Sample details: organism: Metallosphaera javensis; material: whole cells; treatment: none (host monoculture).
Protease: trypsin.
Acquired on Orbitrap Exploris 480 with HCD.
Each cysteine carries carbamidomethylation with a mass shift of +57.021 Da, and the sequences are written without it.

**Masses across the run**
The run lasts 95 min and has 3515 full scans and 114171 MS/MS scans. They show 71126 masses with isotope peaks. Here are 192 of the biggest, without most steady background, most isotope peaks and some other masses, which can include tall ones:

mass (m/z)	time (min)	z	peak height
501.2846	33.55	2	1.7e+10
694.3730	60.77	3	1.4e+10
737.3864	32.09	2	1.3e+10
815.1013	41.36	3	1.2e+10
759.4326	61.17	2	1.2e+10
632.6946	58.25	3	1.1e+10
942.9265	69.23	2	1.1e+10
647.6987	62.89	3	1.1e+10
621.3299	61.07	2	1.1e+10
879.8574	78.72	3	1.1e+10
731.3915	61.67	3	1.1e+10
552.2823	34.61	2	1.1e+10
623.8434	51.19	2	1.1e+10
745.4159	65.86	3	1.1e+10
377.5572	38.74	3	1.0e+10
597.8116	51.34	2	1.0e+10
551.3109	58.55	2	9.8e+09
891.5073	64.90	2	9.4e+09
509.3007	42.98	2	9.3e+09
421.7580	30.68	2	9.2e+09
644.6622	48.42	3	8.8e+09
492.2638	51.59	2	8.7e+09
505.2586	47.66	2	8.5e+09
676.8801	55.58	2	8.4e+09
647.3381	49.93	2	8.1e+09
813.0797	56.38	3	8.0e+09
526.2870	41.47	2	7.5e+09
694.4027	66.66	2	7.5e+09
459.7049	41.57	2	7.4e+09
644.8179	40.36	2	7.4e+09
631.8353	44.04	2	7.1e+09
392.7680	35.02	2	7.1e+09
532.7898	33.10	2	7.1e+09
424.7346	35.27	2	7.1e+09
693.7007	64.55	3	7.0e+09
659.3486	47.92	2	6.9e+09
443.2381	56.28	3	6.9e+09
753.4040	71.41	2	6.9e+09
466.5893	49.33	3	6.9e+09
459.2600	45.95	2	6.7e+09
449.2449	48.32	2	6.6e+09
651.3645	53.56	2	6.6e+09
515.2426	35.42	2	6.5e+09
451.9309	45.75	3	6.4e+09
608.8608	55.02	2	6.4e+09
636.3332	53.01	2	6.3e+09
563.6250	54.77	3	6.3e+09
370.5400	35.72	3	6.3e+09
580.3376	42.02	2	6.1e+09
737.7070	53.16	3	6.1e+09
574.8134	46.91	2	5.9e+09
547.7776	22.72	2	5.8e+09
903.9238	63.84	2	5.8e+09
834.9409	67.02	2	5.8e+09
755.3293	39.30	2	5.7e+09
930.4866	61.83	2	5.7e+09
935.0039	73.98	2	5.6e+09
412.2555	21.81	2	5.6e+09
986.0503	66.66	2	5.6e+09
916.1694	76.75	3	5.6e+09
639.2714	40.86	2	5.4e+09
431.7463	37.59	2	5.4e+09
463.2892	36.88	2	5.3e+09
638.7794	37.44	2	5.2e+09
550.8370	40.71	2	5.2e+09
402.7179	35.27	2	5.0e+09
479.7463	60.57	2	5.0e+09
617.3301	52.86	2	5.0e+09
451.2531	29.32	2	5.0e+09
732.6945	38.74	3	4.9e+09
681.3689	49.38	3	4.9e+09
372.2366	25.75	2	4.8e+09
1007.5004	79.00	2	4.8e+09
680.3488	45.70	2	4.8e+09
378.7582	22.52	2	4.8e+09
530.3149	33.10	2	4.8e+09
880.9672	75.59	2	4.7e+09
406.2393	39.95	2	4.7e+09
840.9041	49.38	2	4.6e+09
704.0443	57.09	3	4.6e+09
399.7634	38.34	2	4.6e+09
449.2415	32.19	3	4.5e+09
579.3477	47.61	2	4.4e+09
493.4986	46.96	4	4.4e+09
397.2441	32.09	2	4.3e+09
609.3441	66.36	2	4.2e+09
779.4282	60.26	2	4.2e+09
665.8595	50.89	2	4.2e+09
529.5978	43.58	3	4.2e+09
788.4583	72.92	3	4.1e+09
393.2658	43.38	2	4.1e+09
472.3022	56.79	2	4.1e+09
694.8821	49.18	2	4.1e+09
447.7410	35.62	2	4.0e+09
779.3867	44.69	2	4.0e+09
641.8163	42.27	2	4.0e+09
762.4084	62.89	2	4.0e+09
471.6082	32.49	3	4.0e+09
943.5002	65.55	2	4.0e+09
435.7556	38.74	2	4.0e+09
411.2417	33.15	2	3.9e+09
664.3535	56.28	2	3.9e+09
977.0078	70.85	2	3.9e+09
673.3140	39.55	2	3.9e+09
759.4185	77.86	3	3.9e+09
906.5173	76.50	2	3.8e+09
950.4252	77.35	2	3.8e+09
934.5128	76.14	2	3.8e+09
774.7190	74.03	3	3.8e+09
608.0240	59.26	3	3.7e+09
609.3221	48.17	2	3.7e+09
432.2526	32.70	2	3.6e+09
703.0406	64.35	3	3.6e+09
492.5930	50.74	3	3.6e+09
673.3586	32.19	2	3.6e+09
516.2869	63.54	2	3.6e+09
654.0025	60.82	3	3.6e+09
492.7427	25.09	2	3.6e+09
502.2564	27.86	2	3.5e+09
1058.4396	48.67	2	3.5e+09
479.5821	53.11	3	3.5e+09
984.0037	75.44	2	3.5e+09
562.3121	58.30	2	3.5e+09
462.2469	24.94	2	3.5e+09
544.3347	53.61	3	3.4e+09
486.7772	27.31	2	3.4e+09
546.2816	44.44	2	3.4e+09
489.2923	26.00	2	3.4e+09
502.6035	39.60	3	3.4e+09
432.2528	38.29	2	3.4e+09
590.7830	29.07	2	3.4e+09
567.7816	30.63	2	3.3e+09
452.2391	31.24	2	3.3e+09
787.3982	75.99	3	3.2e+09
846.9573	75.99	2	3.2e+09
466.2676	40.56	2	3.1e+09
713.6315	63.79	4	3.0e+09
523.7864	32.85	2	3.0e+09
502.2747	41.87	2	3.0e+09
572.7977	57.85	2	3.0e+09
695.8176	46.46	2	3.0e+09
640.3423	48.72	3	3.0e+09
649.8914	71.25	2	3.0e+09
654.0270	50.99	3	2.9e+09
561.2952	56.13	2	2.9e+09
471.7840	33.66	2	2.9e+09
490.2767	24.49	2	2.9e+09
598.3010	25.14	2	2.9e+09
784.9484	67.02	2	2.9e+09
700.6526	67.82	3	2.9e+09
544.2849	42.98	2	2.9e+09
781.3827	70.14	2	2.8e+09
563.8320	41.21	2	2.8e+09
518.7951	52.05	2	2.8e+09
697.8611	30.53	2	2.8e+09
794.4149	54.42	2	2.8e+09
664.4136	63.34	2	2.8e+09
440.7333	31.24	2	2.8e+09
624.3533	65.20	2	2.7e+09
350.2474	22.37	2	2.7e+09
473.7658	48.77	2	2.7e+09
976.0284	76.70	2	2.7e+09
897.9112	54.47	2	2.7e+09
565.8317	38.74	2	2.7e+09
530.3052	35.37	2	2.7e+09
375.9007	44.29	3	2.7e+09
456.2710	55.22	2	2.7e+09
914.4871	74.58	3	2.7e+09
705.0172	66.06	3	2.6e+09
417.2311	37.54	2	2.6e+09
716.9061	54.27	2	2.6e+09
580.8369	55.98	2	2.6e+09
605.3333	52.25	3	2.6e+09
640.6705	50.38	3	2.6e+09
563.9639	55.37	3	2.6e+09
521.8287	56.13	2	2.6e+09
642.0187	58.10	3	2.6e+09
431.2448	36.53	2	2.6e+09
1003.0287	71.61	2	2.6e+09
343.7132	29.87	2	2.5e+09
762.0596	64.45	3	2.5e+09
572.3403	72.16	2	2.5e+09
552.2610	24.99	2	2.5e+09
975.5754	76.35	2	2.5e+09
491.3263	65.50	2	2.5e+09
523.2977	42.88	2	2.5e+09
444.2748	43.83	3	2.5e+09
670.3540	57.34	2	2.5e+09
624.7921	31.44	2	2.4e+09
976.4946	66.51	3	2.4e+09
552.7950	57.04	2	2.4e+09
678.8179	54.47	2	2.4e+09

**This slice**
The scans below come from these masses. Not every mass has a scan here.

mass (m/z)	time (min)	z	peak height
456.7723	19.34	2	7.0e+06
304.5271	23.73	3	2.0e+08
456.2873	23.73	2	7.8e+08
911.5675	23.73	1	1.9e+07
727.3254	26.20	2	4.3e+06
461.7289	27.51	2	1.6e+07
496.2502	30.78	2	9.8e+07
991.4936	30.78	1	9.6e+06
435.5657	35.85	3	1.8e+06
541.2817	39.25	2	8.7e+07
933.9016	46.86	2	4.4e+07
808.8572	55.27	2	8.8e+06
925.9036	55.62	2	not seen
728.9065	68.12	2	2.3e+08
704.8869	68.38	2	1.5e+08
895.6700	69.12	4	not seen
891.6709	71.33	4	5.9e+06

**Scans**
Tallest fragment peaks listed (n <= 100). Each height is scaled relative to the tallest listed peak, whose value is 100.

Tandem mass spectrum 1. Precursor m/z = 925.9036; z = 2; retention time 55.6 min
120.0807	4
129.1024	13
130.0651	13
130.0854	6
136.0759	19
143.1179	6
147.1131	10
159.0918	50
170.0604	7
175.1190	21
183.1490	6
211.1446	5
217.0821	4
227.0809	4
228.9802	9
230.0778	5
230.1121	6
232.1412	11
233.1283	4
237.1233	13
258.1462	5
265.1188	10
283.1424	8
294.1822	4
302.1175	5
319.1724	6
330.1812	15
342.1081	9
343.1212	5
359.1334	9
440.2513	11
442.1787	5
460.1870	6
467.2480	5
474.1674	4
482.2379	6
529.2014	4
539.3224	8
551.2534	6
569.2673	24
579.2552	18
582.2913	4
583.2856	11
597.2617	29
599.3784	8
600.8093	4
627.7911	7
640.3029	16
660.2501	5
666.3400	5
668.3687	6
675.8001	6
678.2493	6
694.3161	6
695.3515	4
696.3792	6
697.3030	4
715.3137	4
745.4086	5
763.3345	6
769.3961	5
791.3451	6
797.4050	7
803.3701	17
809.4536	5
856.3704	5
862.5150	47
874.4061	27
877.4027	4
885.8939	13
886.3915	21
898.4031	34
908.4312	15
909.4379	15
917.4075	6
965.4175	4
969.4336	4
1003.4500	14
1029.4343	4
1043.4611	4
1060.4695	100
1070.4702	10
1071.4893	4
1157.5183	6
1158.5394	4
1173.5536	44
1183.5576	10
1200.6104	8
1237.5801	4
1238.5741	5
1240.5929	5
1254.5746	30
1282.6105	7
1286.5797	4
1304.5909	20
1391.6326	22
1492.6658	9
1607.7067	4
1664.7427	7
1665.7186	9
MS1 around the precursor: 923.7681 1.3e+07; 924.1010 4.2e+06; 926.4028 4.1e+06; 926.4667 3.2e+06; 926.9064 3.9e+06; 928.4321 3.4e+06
Proposed peptide: WGDTSMIGEAYGTYGSR (prob. 99%)
What each peak is: 175.1190 = y1 | 319.1724 = y3 | 482.2379 = y4 | 583.2856 = y5 | 640.3029 = y6 | 803.3701 = y7 | 874.4061 = y8 | 1003.4500 = y9 | 1060.4695 = y10 | 1173.5536 = y11 | 1304.5909 = y12 | 1391.6326 = y13 | 1492.6658 = y14 | 1607.7067 = y15 | 1664.7427 = y16 | 359.1334 = b3 | 460.1870 = b4 | 678.2493 = b6 | 791.3451 = b7 | 1043.4611 = y10-NH3 | 1286.5797 = y12-H2O | 442.1787 = b4-H2O | 529.2014 = b5-H2O | 660.2501 = b6-H2O | 917.4075 = parent-NH3²⁺ | 217.0821 = int DT | 237.1233 = int TY-CO | 265.1188 = int TY | 136.0759 = imm(Y) | 159.0918 = imm(W)

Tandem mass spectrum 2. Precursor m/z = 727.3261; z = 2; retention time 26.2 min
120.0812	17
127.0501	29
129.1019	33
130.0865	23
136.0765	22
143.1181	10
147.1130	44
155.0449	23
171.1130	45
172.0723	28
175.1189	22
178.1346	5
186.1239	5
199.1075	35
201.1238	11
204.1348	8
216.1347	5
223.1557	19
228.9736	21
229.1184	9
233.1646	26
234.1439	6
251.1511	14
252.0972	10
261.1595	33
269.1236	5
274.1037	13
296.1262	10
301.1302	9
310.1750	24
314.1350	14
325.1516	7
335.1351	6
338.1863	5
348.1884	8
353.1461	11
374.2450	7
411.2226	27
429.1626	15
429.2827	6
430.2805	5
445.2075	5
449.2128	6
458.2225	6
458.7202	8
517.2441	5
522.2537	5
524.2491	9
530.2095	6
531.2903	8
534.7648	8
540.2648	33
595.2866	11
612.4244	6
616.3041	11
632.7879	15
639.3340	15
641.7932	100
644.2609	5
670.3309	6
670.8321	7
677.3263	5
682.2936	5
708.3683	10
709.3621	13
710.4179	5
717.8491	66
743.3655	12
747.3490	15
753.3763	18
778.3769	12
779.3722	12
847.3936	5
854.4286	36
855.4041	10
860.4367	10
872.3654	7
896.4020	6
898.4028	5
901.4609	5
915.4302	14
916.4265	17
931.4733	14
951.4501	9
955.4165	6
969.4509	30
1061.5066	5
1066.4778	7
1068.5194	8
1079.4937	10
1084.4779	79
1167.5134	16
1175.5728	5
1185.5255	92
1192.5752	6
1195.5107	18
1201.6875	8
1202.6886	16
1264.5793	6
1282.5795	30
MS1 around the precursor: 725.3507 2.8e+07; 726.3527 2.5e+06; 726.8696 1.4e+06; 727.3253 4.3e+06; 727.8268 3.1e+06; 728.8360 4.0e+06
Proposed peptide: GNPTDDTNVETYK (prob. 99%)
What each peak is: 147.1130 = y1 | 310.1750 = y2 | 411.2226 = y3 | 540.2648 = y4 | 639.3340 = y5 | 753.3763 = y6 | 854.4286 = y7 | 969.4509 = y8 | 1084.4779 = y9 | 1185.5255 = y10 | 1282.5795 = y11 | 641.7932 = y11²⁺ | 172.0723 = b2 | 269.1236 = b3 | 129.1019 = y1-H2O | 130.0865 = y1-NH3 | 522.2537 = y4-H2O | 1167.5134 = y10-H2O | 1264.5793 = y11-H2O | 632.7879 = y11-H2O²⁺ | 155.0449 = b2-NH3 | 252.0972 = b3-NH3 | 353.1461 = b4-NH3 | 171.1130 = int PT-CO | 199.1075 = int PT | 201.1238 = int VE-CO | 229.1184 = int VE | 296.1262 = int PTD-H2O | 314.1350 = int PTD | 429.1626 = int PTDD | 530.2095 = int PTDDT | 136.0765 = imm(Y)

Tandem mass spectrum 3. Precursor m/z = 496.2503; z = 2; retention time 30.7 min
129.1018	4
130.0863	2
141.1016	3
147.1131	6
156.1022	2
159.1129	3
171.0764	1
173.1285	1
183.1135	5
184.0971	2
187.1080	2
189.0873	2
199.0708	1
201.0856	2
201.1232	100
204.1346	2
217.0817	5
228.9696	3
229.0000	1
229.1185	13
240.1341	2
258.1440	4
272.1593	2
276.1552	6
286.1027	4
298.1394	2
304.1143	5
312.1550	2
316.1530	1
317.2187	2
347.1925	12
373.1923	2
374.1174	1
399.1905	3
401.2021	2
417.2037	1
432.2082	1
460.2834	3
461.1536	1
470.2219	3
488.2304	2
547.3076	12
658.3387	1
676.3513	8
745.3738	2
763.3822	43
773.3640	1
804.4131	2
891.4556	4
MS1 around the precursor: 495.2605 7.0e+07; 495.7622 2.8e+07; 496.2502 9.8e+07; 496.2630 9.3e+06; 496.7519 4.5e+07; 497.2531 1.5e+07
Proposed peptide: DLSESIAEK (prob. 99%)
What each peak is: 147.1131 = y1 | 276.1552 = y2 | 347.1925 = y3 | 547.3076 = y5 | 676.3513 = y6 | 763.3822 = y7 | 229.1185 = b2 | 316.1530 = b3 | 129.1018 = y1-H2O | 130.0863 = y1-NH3 | 258.1440 = y2-H2O | 658.3387 = y6-H2O | 745.3738 = y7-H2O | 373.1923 = y7-H2O²⁺ | 298.1394 = b3-H2O | 201.1232 = a2 | 189.0873 = int SE-CO | 199.0708 = int SE-H2O | 201.0856 = int AE | 217.0817 = int SE | 272.1593 = int SIA | 286.1027 = int SES-H2O | 304.1143 = int SES | 401.2021 = int ESIA

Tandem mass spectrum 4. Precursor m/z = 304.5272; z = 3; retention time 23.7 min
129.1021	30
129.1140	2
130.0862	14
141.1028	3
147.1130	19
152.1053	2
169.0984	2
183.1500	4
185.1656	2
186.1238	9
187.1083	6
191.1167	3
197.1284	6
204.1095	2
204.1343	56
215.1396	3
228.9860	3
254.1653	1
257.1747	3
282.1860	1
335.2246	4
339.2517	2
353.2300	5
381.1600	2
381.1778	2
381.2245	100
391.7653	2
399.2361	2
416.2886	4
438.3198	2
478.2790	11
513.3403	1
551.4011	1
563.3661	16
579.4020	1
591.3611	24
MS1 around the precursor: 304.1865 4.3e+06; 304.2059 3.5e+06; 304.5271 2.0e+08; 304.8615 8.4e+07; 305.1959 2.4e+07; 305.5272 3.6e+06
Proposed peptide: ELRPLVGK (prob. 99%)
What each peak is: 147.1130 = y1 | 204.1343 = y2 | 152.1053 = y3²⁺ | 416.2886 = y4 | 513.3403 = y5 | 257.1747 = y5²⁺ | 335.2246 = y6²⁺ | 391.7653 = y7²⁺ | 399.2361 = b3 | 129.1021 = y1-H2O | 130.0862 = y1-NH3 | 186.1238 = y2-H2O | 187.1083 = y2-NH3 | 381.2245 = b3-H2O | 191.1167 = b3-H2O²⁺ | 478.2790 = b4-H2O | 591.3611 = b5-H2O | 215.1396 = a2 | 129.1140 = imm(R)

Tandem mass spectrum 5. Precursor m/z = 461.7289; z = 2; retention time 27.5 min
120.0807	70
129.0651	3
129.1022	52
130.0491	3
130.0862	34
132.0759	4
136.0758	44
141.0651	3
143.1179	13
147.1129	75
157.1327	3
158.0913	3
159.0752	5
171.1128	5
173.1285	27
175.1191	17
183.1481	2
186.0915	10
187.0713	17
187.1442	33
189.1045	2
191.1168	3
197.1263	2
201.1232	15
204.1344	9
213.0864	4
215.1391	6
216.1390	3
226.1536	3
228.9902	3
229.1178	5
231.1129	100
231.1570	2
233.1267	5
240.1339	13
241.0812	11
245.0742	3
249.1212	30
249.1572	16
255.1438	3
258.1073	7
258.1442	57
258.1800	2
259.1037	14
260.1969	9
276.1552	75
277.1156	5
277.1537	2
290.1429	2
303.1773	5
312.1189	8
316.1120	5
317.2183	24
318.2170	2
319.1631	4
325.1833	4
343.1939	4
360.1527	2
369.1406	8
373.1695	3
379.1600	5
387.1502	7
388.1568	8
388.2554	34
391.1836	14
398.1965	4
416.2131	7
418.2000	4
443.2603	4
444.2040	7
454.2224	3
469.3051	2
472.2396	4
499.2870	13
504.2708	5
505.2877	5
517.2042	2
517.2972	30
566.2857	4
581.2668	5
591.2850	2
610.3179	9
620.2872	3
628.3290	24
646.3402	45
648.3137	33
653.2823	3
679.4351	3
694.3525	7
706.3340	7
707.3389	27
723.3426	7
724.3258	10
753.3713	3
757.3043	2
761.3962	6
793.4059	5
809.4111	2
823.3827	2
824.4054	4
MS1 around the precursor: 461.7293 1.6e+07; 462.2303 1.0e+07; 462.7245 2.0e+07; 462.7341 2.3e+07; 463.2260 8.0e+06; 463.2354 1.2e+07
Proposed peptide: EFEEAGIK (prob. 99%)
What each peak is: 147.1129 = y1 | 260.1969 = y2 | 317.2183 = y3 | 388.2554 = y4 | 517.2972 = y5 | 646.3402 = y6 | 793.4059 = y7 | 277.1156 = b2 | 129.1022 = y1-H2O | 130.0862 = y1-NH3 | 499.2870 = y5-H2O | 628.3290 = y6-H2O | 249.1212 = a2 | 258.1073 = int EAG | 387.1502 = int EEAG | 120.0807 = imm(F)

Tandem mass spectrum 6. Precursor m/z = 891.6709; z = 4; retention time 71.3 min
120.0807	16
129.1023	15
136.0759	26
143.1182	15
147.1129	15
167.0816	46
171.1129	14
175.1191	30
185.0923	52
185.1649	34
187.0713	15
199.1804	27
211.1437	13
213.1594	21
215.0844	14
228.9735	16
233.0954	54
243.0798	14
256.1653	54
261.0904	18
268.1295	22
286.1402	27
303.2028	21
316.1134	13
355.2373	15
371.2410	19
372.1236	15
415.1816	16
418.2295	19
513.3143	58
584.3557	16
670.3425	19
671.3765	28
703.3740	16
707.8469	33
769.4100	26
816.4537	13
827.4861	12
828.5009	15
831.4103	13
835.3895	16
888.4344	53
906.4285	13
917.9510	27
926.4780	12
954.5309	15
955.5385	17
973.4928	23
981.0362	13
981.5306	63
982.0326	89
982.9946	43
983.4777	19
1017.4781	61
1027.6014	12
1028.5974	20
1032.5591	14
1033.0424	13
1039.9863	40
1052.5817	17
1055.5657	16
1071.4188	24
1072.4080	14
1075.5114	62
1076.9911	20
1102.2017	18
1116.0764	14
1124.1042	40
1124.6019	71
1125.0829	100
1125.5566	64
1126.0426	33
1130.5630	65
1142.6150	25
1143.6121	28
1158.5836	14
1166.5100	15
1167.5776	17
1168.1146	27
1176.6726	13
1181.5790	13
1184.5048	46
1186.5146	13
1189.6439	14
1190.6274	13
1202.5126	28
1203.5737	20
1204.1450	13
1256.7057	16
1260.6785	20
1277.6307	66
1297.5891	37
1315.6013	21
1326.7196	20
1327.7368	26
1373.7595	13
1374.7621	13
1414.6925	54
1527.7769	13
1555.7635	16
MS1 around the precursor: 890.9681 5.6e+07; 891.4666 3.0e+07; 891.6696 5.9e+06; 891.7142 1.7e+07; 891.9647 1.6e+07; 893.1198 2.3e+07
Proposed peptide: EMEGQFEHTLIVADEGSYLHFIEGCSAPQLR (prob. 99%)
What each peak is: 175.1191 = y1 | 513.3143 = y4 | 584.3557 = y5 | 671.3765 = y6 | 831.4103 = y7 | 888.4344 = y8 | 1017.4781 = y9 | 1130.5630 = y10 | 1277.6307 = y11 | 1527.7769 = y13 | 917.9510 = y16²⁺ | 1039.9863 = y18²⁺ | 1181.5790 = y21²⁺ | 261.0904 = b2 | 1202.5126 = b10 | 1315.6013 = b11 | 243.0798 = b2-H2O | 372.1236 = b3-H2O | 1071.4188 = b9-H2O | 1072.4080 = b9-NH3 | 1184.5048 = b10-H2O | 1297.5891 = b11-H2O | 233.0954 = a2 | 286.1402 = int VAD | 316.1134 = int ADE | 415.1816 = int VADE | 120.0807 = imm(F) | 136.0759 = imm(Y)

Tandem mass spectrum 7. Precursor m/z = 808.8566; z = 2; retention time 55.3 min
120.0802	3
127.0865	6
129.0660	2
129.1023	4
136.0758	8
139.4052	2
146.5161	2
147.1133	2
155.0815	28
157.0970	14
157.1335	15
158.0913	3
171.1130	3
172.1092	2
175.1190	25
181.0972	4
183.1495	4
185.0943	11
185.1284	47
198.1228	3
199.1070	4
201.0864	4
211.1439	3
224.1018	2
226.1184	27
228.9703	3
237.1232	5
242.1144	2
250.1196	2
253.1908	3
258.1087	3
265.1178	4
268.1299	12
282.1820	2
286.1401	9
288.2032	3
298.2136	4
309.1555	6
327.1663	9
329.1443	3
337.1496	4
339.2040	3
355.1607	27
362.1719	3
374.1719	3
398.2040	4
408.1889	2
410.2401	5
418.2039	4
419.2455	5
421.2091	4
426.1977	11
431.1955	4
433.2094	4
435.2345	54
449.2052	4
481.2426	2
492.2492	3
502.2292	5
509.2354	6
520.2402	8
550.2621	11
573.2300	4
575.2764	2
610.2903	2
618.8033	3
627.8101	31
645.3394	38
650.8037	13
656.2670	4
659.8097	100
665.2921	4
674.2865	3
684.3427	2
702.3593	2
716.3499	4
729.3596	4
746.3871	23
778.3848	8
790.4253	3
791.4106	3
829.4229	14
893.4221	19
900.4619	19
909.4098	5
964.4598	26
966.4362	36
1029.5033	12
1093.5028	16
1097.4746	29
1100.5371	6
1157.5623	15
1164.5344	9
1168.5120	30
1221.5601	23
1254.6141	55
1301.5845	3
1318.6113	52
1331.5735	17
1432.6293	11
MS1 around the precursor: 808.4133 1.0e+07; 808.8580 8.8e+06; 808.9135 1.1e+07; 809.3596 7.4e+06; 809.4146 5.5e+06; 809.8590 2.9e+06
Proposed peptide: SPTYAMGMLDDPYR (prob. 99%)
What each peak is: 175.1190 = y1 | 435.2345 = y3 | 550.2621 = y4 | 665.2921 = y5 | 909.4098 = y7 | 966.4362 = y8 | 1097.4746 = y9 | 1168.5120 = y10 | 1331.5735 = y11 | 1432.6293 = y12 | 185.0943 = b2 | 286.1401 = b3 | 449.2052 = b4 | 520.2402 = b5 | 158.0913 = y1-NH3 | 418.2039 = y3-NH3 | 268.1299 = b3-H2O | 431.1955 = b4-H2O | 502.2292 = b5-H2O | 157.0970 = a2 | 421.2091 = a4 | 492.2492 = a5 | 362.1719 = int PTY | 433.2094 = int PTYA | 136.0758 = imm(Y)
Probable second peptide in the scan: LAIPGAESMTPEMLR (2+, m/z 808.41): 185.1284 = b2 | 288.2032 = y2 | 298.2136 = b3 | 419.2455 = y3 | 645.3394 = y5 | 746.3871 = y6 | 964.4598 = y8 | 1093.5028 = y9 | 1164.5344 = y10 | 1221.5601 = y11 | 1318.6113 = y12

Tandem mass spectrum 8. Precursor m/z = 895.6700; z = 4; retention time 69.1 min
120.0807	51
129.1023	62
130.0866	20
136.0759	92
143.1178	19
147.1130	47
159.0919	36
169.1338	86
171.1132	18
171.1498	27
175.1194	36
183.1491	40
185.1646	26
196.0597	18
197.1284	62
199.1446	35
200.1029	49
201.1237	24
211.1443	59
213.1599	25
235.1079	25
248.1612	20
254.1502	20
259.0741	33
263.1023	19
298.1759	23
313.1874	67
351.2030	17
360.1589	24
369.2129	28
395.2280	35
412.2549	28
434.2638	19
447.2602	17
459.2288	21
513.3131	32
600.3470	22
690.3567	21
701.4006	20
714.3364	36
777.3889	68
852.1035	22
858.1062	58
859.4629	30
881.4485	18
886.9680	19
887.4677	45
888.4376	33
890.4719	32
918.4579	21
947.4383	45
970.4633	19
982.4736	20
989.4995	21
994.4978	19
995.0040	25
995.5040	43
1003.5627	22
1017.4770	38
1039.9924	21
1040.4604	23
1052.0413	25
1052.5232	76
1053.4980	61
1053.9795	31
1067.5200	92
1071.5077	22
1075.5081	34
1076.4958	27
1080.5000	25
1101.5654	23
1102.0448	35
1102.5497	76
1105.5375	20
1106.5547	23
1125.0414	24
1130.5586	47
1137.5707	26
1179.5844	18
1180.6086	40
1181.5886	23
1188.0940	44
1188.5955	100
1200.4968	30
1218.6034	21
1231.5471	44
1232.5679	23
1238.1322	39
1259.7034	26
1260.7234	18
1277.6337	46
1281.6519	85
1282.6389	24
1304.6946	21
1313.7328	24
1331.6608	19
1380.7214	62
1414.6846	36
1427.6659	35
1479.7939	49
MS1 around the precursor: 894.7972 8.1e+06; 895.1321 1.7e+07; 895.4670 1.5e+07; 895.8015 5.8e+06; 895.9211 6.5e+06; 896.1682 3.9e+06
Relative to scan 6, the neutral mass is about 16.00 Da heavier. Recurring here: scan 6's y1, y4, y8, y9, y10, y11, y18²⁺ and y21²⁺.
Proposed peptide: EM[Oxidation]EGQFEHTLIVADEGSYLHFIEGCSAPQLR (prob. 90%)
What each peak is: 175.1194 = y1 | 513.3131 = y4 | 888.4376 = y8 | 1017.4770 = y9 | 1130.5586 = y10 | 1277.6337 = y11 | 1414.6846 = y12 | 982.4736 = y17²⁺ | 1039.9924 = y18²⁺ | 1075.5081 = y19²⁺ | 1125.0414 = y20²⁺ | 1181.5886 = y21²⁺ | 1238.1322 = y22²⁺ | 259.0741 = b2-H2O | 1200.4968 = b10-H2O | 120.0807 = imm(F) | 136.0759 = imm(Y)

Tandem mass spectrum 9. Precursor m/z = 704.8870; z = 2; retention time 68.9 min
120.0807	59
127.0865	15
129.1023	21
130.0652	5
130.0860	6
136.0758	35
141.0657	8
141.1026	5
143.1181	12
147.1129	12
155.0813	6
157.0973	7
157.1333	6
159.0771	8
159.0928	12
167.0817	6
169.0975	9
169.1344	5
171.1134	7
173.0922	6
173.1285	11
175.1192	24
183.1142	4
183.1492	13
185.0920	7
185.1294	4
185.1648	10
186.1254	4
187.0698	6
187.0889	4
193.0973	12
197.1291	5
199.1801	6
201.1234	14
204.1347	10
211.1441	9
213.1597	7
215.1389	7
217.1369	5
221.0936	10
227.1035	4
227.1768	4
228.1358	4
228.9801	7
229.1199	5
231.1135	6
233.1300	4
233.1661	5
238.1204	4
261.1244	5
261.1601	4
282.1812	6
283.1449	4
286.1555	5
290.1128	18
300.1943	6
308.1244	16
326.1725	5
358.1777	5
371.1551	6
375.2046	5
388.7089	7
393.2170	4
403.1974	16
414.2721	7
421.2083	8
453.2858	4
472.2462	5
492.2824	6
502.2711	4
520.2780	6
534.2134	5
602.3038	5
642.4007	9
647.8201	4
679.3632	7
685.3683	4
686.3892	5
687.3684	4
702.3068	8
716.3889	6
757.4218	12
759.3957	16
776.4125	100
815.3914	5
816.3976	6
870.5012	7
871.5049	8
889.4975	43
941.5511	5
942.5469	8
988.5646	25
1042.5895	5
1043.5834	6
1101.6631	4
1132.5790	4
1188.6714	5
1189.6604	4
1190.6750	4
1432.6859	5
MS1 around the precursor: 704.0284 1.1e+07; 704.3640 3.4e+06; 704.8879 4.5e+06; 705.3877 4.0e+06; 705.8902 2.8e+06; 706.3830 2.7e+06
Proposed peptide: GYSLVIPPYMLR (prob. 99%)
What each peak is: 175.1192 = y1 | 679.3632 = y5 | 776.4125 = y6 | 388.7089 = y6²⁺ | 889.4975 = y7 | 988.5646 = y8 | 1188.6714 = y10 | 221.0936 = b2 | 308.1244 = b3 | 421.2083 = b4 | 520.2780 = b5 | 290.1128 = b3-H2O | 403.1974 = b4-H2O | 502.2711 = b5-H2O | 193.0973 = a2 | 393.2170 = a4 | 492.2824 = a5 | 282.1812 = int SLV-H2O | 300.1943 = int SLV | 358.1777 = int PPY | 602.3038 = int PPYML | 136.0758 = imm(Y)

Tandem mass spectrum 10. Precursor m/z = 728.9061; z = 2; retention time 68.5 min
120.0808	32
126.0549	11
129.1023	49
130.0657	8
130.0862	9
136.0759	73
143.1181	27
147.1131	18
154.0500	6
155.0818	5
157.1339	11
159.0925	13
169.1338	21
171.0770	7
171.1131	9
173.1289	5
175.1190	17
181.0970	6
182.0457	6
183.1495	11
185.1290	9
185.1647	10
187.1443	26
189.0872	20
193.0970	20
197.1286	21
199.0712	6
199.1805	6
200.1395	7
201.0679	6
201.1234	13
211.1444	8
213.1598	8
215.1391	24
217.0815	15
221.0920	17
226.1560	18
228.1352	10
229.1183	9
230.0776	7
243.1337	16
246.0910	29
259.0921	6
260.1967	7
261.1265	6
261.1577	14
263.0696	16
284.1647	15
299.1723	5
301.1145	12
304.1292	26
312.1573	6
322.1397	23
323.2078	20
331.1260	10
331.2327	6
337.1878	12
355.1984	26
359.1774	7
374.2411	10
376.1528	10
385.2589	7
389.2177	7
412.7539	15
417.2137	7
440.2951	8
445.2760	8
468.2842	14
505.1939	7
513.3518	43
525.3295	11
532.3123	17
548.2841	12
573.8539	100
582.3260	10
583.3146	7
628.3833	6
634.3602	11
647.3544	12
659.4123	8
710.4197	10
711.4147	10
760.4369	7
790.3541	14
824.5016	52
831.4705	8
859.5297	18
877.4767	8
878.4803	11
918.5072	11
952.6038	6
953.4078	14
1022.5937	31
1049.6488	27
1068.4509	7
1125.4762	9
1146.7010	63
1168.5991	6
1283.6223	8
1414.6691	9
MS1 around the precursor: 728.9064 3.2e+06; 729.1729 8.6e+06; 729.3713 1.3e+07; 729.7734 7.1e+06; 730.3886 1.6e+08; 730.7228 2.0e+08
Proposed peptide: GYTIYSLTNLALK (prob. 99%)
What each peak is: 147.1131 = y1 | 260.1967 = y2 | 331.2327 = y3 | 659.4123 = y6 | 859.5297 = y8 | 1022.5937 = y9 | 221.0920 = b2 | 322.1397 = b3 | 129.1023 = y1-H2O | 130.0862 = y1-NH3 | 304.1292 = b3-H2O | 417.2137 = b4-H2O | 193.0970 = a2 | 136.0759 = imm(Y)

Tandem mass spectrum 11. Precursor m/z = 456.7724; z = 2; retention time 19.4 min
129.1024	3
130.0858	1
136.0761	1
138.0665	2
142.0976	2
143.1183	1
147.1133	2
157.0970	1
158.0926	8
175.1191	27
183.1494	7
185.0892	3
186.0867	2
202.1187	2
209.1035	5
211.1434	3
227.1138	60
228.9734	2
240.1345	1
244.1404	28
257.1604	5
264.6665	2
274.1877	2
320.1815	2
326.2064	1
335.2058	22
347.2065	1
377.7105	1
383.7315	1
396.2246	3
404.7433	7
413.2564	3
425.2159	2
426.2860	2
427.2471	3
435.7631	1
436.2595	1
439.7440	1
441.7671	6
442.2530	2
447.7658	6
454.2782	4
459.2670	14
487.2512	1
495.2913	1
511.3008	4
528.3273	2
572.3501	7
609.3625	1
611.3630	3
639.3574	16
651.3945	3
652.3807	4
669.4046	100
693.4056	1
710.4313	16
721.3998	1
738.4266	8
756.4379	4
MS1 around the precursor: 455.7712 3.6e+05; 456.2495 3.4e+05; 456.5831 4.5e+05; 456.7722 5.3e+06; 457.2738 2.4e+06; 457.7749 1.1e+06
Proposed peptide: SRPIGQVR (prob. 99%)
What each peak is: 175.1191 = y1 | 274.1877 = y2 | 459.2670 = y4 | 572.3501 = y5 | 669.4046 = y6 | 335.2058 = y6²⁺ | 413.2564 = y7²⁺ | 244.1404 = b2 | 454.2782 = b4 | 511.3008 = b5 | 639.3574 = b6 | 320.1815 = b6²⁺ | 738.4266 = b7 | 158.0926 = y1-NH3 | 257.1604 = y2-NH3 | 652.3807 = y6-NH3 | 404.7433 = y7-NH3²⁺ | 227.1138 = b2-NH3 | 721.3998 = b7-NH3 | 611.3630 = a6 | 710.4313 = a7 | 447.7658 = parent-H2O²⁺ | 183.1494 = int PI-CO | 186.0867 = int GQ | 211.1434 = int PI | 396.2246 = int PIGQ | 495.2913 = int PIGQV

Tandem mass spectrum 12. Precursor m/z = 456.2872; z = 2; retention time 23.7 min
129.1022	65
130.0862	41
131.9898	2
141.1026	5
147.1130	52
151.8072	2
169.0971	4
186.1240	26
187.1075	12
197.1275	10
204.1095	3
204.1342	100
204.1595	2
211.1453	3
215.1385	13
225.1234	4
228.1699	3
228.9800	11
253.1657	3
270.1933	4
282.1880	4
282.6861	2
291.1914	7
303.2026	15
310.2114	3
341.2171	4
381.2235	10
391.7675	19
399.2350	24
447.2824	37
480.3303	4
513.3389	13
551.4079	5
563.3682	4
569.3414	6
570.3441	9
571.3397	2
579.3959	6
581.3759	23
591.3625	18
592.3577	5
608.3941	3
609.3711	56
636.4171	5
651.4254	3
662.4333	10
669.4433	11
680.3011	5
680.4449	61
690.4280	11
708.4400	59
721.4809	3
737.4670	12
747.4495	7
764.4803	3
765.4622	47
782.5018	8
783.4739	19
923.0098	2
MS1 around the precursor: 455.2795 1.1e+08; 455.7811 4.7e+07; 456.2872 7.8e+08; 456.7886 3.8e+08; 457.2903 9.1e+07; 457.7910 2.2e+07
Same neutral mass as scan 4, at another charge and at about the same time. Shared peaks include scan 4's b3, y1, y2, y5 and y7²⁺.
Proposed peptide: ELRPLVGK (prob. 99%)
What each peak is: 147.1130 = y1 | 204.1342 = y2 | 303.2026 = y3 | 513.3389 = y5 | 669.4433 = y6 | 391.7675 = y7²⁺ | 399.2350 = b3 | 609.3711 = b5 | 708.4400 = b6 | 765.4622 = b7 | 129.1022 = y1-H2O | 130.0862 = y1-NH3 | 186.1240 = y2-H2O | 187.1075 = y2-NH3 | 225.1234 = b2-H2O | 381.2235 = b3-H2O | 591.3625 = b5-H2O | 690.4280 = b6-H2O | 747.4495 = b7-H2O | 215.1385 = a2 | 581.3759 = a5 | 680.4449 = a6 | 737.4670 = a7 | 447.2824 = parent-H2O²⁺ | 211.1453 = int PL | 270.1933 = int LR | 310.2114 = int PLV | 480.3303 = int LRPL

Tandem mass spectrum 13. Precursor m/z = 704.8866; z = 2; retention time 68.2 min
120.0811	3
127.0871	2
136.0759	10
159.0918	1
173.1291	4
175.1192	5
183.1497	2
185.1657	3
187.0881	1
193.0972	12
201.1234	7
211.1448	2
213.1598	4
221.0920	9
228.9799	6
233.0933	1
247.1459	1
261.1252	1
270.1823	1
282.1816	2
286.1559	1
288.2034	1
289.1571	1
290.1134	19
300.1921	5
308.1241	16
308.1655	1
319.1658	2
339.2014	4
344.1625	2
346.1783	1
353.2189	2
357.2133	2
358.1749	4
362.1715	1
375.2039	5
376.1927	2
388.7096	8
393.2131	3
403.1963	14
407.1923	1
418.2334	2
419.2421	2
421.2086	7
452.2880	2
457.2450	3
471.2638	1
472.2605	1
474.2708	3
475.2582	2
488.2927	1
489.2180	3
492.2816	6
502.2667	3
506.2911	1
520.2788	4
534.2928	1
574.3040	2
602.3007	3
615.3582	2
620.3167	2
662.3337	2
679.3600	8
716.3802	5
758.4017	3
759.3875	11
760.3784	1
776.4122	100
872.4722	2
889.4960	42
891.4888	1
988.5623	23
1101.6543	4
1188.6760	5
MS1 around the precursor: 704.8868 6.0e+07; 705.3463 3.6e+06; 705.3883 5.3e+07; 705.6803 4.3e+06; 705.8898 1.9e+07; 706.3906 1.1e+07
Same precursor as scan 9. Recurring here: that scan's b5, y1, y5, y6, y6²⁺, y7, y8 and y10.
Proposed peptide: GYSLVIPPYMLR (prob. 99%)
What each peak is: 175.1192 = y1 | 288.2034 = y2 | 419.2421 = y3 | 679.3600 = y5 | 776.4122 = y6 | 388.7096 = y6²⁺ | 889.4960 = y7 | 988.5623 = y8 | 1101.6543 = y9 | 1188.6760 = y10 | 221.0920 = b2 | 308.1241 = b3 | 421.2086 = b4 | 520.2788 = b5 | 662.3337 = y5-NH3 | 759.3875 = y6-NH3 | 872.4722 = y7-NH3 | 290.1134 = b3-H2O | 403.1963 = b4-H2O | 502.2667 = b5-H2O | 193.0972 = a2 | 393.2131 = a4 | 492.2816 = a5 | 173.1291 = int SL-CO | 183.1497 = int IP-CO | 185.1657 = int LV-CO | 201.1234 = int SL | 211.1448 = int IP | 213.1598 = int LV | 261.1252 = int PY | 282.1816 = int SLV-H2O | 300.1921 = int SLV | 358.1749 = int PPY | 471.2638 = int IPPY | 489.2180 = int PPYM | 602.3007 = int PPYML | 136.0759 = imm(Y)

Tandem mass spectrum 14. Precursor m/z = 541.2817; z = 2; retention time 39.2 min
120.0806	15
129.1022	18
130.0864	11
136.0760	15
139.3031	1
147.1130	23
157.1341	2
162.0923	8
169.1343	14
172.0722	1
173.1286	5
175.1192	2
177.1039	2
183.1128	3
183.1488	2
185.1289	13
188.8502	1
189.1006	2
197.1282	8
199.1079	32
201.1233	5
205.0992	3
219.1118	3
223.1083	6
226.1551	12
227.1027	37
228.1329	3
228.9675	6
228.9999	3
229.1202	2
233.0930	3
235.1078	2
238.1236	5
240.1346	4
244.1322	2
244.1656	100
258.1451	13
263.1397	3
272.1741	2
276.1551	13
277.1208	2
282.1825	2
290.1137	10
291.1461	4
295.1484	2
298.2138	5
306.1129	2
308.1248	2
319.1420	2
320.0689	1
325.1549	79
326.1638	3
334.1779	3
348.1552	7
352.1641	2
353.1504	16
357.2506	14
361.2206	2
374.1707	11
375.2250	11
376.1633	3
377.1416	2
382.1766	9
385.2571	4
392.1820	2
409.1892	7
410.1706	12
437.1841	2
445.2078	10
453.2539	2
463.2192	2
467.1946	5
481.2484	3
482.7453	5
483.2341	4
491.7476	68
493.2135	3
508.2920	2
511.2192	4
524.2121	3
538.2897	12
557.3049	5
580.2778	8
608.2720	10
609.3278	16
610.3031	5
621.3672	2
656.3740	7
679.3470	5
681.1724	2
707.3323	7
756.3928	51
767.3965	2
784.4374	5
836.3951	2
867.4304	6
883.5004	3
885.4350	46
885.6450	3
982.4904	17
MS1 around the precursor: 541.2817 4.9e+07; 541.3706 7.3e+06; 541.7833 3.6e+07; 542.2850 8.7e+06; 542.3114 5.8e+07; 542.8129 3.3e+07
Proposed peptide: VPEFAYVEK (prob. 99%)
What each peak is: 147.1130 = y1 | 276.1551 = y2 | 375.2250 = y3 | 538.2897 = y4 | 609.3278 = y5 | 756.3928 = y6 | 885.4350 = y7 | 982.4904 = y8 | 491.7476 = y8²⁺ | 197.1282 = b2 | 129.1022 = y1-H2O | 130.0864 = y1-NH3 | 258.1451 = y2-H2O | 867.4304 = y7-H2O | 482.7453 = y8-H2O²⁺ | 483.2341 = y8-NH3²⁺ | 169.1343 = a2 | 334.1779 = int AYV | 348.1552 = int EFA | 374.1707 = int PEF | 382.1766 = int FAY | 392.1820 = int YVE | 445.2078 = int PEFA | 463.2192 = int AYVE | 481.2484 = int FAYV | 511.2192 = int EFAY | 608.2720 = int PEFAY | 120.0806 = imm(F) | 136.0760 = imm(Y)

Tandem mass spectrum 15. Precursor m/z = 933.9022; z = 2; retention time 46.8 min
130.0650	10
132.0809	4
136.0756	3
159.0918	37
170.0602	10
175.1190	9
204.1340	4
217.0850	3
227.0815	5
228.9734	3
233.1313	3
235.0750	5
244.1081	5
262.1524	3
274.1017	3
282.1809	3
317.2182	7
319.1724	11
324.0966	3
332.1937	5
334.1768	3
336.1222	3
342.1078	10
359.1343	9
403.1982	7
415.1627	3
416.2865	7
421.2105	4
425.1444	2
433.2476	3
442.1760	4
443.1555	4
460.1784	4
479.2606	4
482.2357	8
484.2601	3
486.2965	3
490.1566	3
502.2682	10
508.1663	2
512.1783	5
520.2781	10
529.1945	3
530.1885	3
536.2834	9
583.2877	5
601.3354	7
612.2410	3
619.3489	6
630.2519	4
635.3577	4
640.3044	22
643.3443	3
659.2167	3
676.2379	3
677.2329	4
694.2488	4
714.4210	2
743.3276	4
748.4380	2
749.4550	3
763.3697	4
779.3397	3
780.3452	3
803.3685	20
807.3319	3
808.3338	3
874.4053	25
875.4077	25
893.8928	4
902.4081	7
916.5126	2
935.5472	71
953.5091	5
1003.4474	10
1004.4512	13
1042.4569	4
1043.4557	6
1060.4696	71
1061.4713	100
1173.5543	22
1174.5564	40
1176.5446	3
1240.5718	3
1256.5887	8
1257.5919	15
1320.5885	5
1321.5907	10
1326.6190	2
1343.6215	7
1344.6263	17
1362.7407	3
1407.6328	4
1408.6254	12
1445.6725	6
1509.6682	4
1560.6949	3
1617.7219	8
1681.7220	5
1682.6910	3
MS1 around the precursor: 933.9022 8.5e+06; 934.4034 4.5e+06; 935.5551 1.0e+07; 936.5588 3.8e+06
Relative to scan 1, the neutral mass is about 16.00 Da heavier. Shared peaks include that scan's y4, y5, y6, y7, y8, y9, y10 and y11. Shifted by that mass: that scan's b6 to 694.2488, b7 to 807.3319, y12 to 1320.5885, y13 to 1407.6328.
Proposed peptide: WGDTSM[Oxidation]IGEAYGTYGSR (prob. 99%)
What each peak is: 175.1190 = y1 | 262.1524 = y2 | 319.1724 = y3 | 482.2357 = y4 | 583.2877 = y5 | 640.3044 = y6 | 803.3685 = y7 | 874.4053 = y8 | 1003.4474 = y9 | 1060.4696 = y10 | 1173.5543 = y11 | 1320.5885 = y12 | 1407.6328 = y13 | 244.1081 = b2 | 359.1343 = b3 | 460.1784 = b4 | 694.2488 = b6 | 807.3319 = b7 | 1042.4569 = y10-H2O | 1256.5887 = y12-CH4SO | 1343.6215 = y13-CH4SO | 442.1760 = b4-H2O | 630.2519 = b6-CH4SO | 676.2379 = b6-H2O | 779.3397 = a7 | 274.1017 = int GDT | 336.1222 = int TSM[Oxidation] | 136.0756 = imm(Y) | 159.0918 = imm(W) | 808.3338 = b7 isotope | 875.4077 = y8 isotope

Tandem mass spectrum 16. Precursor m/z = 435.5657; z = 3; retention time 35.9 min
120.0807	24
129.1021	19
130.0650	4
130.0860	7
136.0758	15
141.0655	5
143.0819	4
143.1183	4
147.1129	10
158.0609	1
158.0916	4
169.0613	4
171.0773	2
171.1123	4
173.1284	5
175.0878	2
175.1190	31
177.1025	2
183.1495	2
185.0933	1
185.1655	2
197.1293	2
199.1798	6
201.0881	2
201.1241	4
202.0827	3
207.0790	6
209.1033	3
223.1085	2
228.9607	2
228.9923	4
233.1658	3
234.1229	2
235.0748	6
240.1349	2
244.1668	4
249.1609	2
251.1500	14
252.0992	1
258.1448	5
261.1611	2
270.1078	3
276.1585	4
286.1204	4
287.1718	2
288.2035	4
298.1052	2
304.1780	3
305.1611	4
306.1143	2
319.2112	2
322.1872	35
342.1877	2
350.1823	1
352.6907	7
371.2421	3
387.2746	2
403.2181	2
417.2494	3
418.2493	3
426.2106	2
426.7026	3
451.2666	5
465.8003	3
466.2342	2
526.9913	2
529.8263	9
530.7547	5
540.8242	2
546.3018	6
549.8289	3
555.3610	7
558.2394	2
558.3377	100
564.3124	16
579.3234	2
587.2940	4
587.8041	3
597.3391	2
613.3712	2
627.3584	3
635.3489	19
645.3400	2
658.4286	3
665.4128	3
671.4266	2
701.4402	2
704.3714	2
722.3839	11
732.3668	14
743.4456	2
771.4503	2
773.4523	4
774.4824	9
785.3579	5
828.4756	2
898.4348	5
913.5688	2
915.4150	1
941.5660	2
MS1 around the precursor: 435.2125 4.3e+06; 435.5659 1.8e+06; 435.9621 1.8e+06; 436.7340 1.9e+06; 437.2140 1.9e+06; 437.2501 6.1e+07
Proposed peptide: not identified

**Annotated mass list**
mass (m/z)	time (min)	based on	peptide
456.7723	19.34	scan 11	SRPIGQVR
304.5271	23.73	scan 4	ELRPLVGK
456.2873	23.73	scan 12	ELRPLVGK
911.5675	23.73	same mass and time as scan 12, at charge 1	ELRPLVGK
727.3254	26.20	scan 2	GNPTDDTNVETYK
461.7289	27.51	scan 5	EFEEAGIK
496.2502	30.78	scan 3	DLSESIAEK
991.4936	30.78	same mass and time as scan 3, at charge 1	DLSESIAEK
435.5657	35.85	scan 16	unknown
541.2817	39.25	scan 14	VPEFAYVEK
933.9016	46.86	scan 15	WGDTSM[Oxidation]IGEAYGTYGSR
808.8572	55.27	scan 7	SPTYAMGMLDDPYR
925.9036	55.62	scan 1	WGDTSMIGEAYGTYGSR
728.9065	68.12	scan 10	GYTIYSLTNLALK
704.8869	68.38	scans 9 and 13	GYSLVIPPYMLR
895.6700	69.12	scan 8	EM[Oxidation]EGQFEHTLIVADEGSYLHFIEGCSAPQLR
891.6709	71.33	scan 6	EMEGQFEHTLIVADEGSYLHFIEGCSAPQLR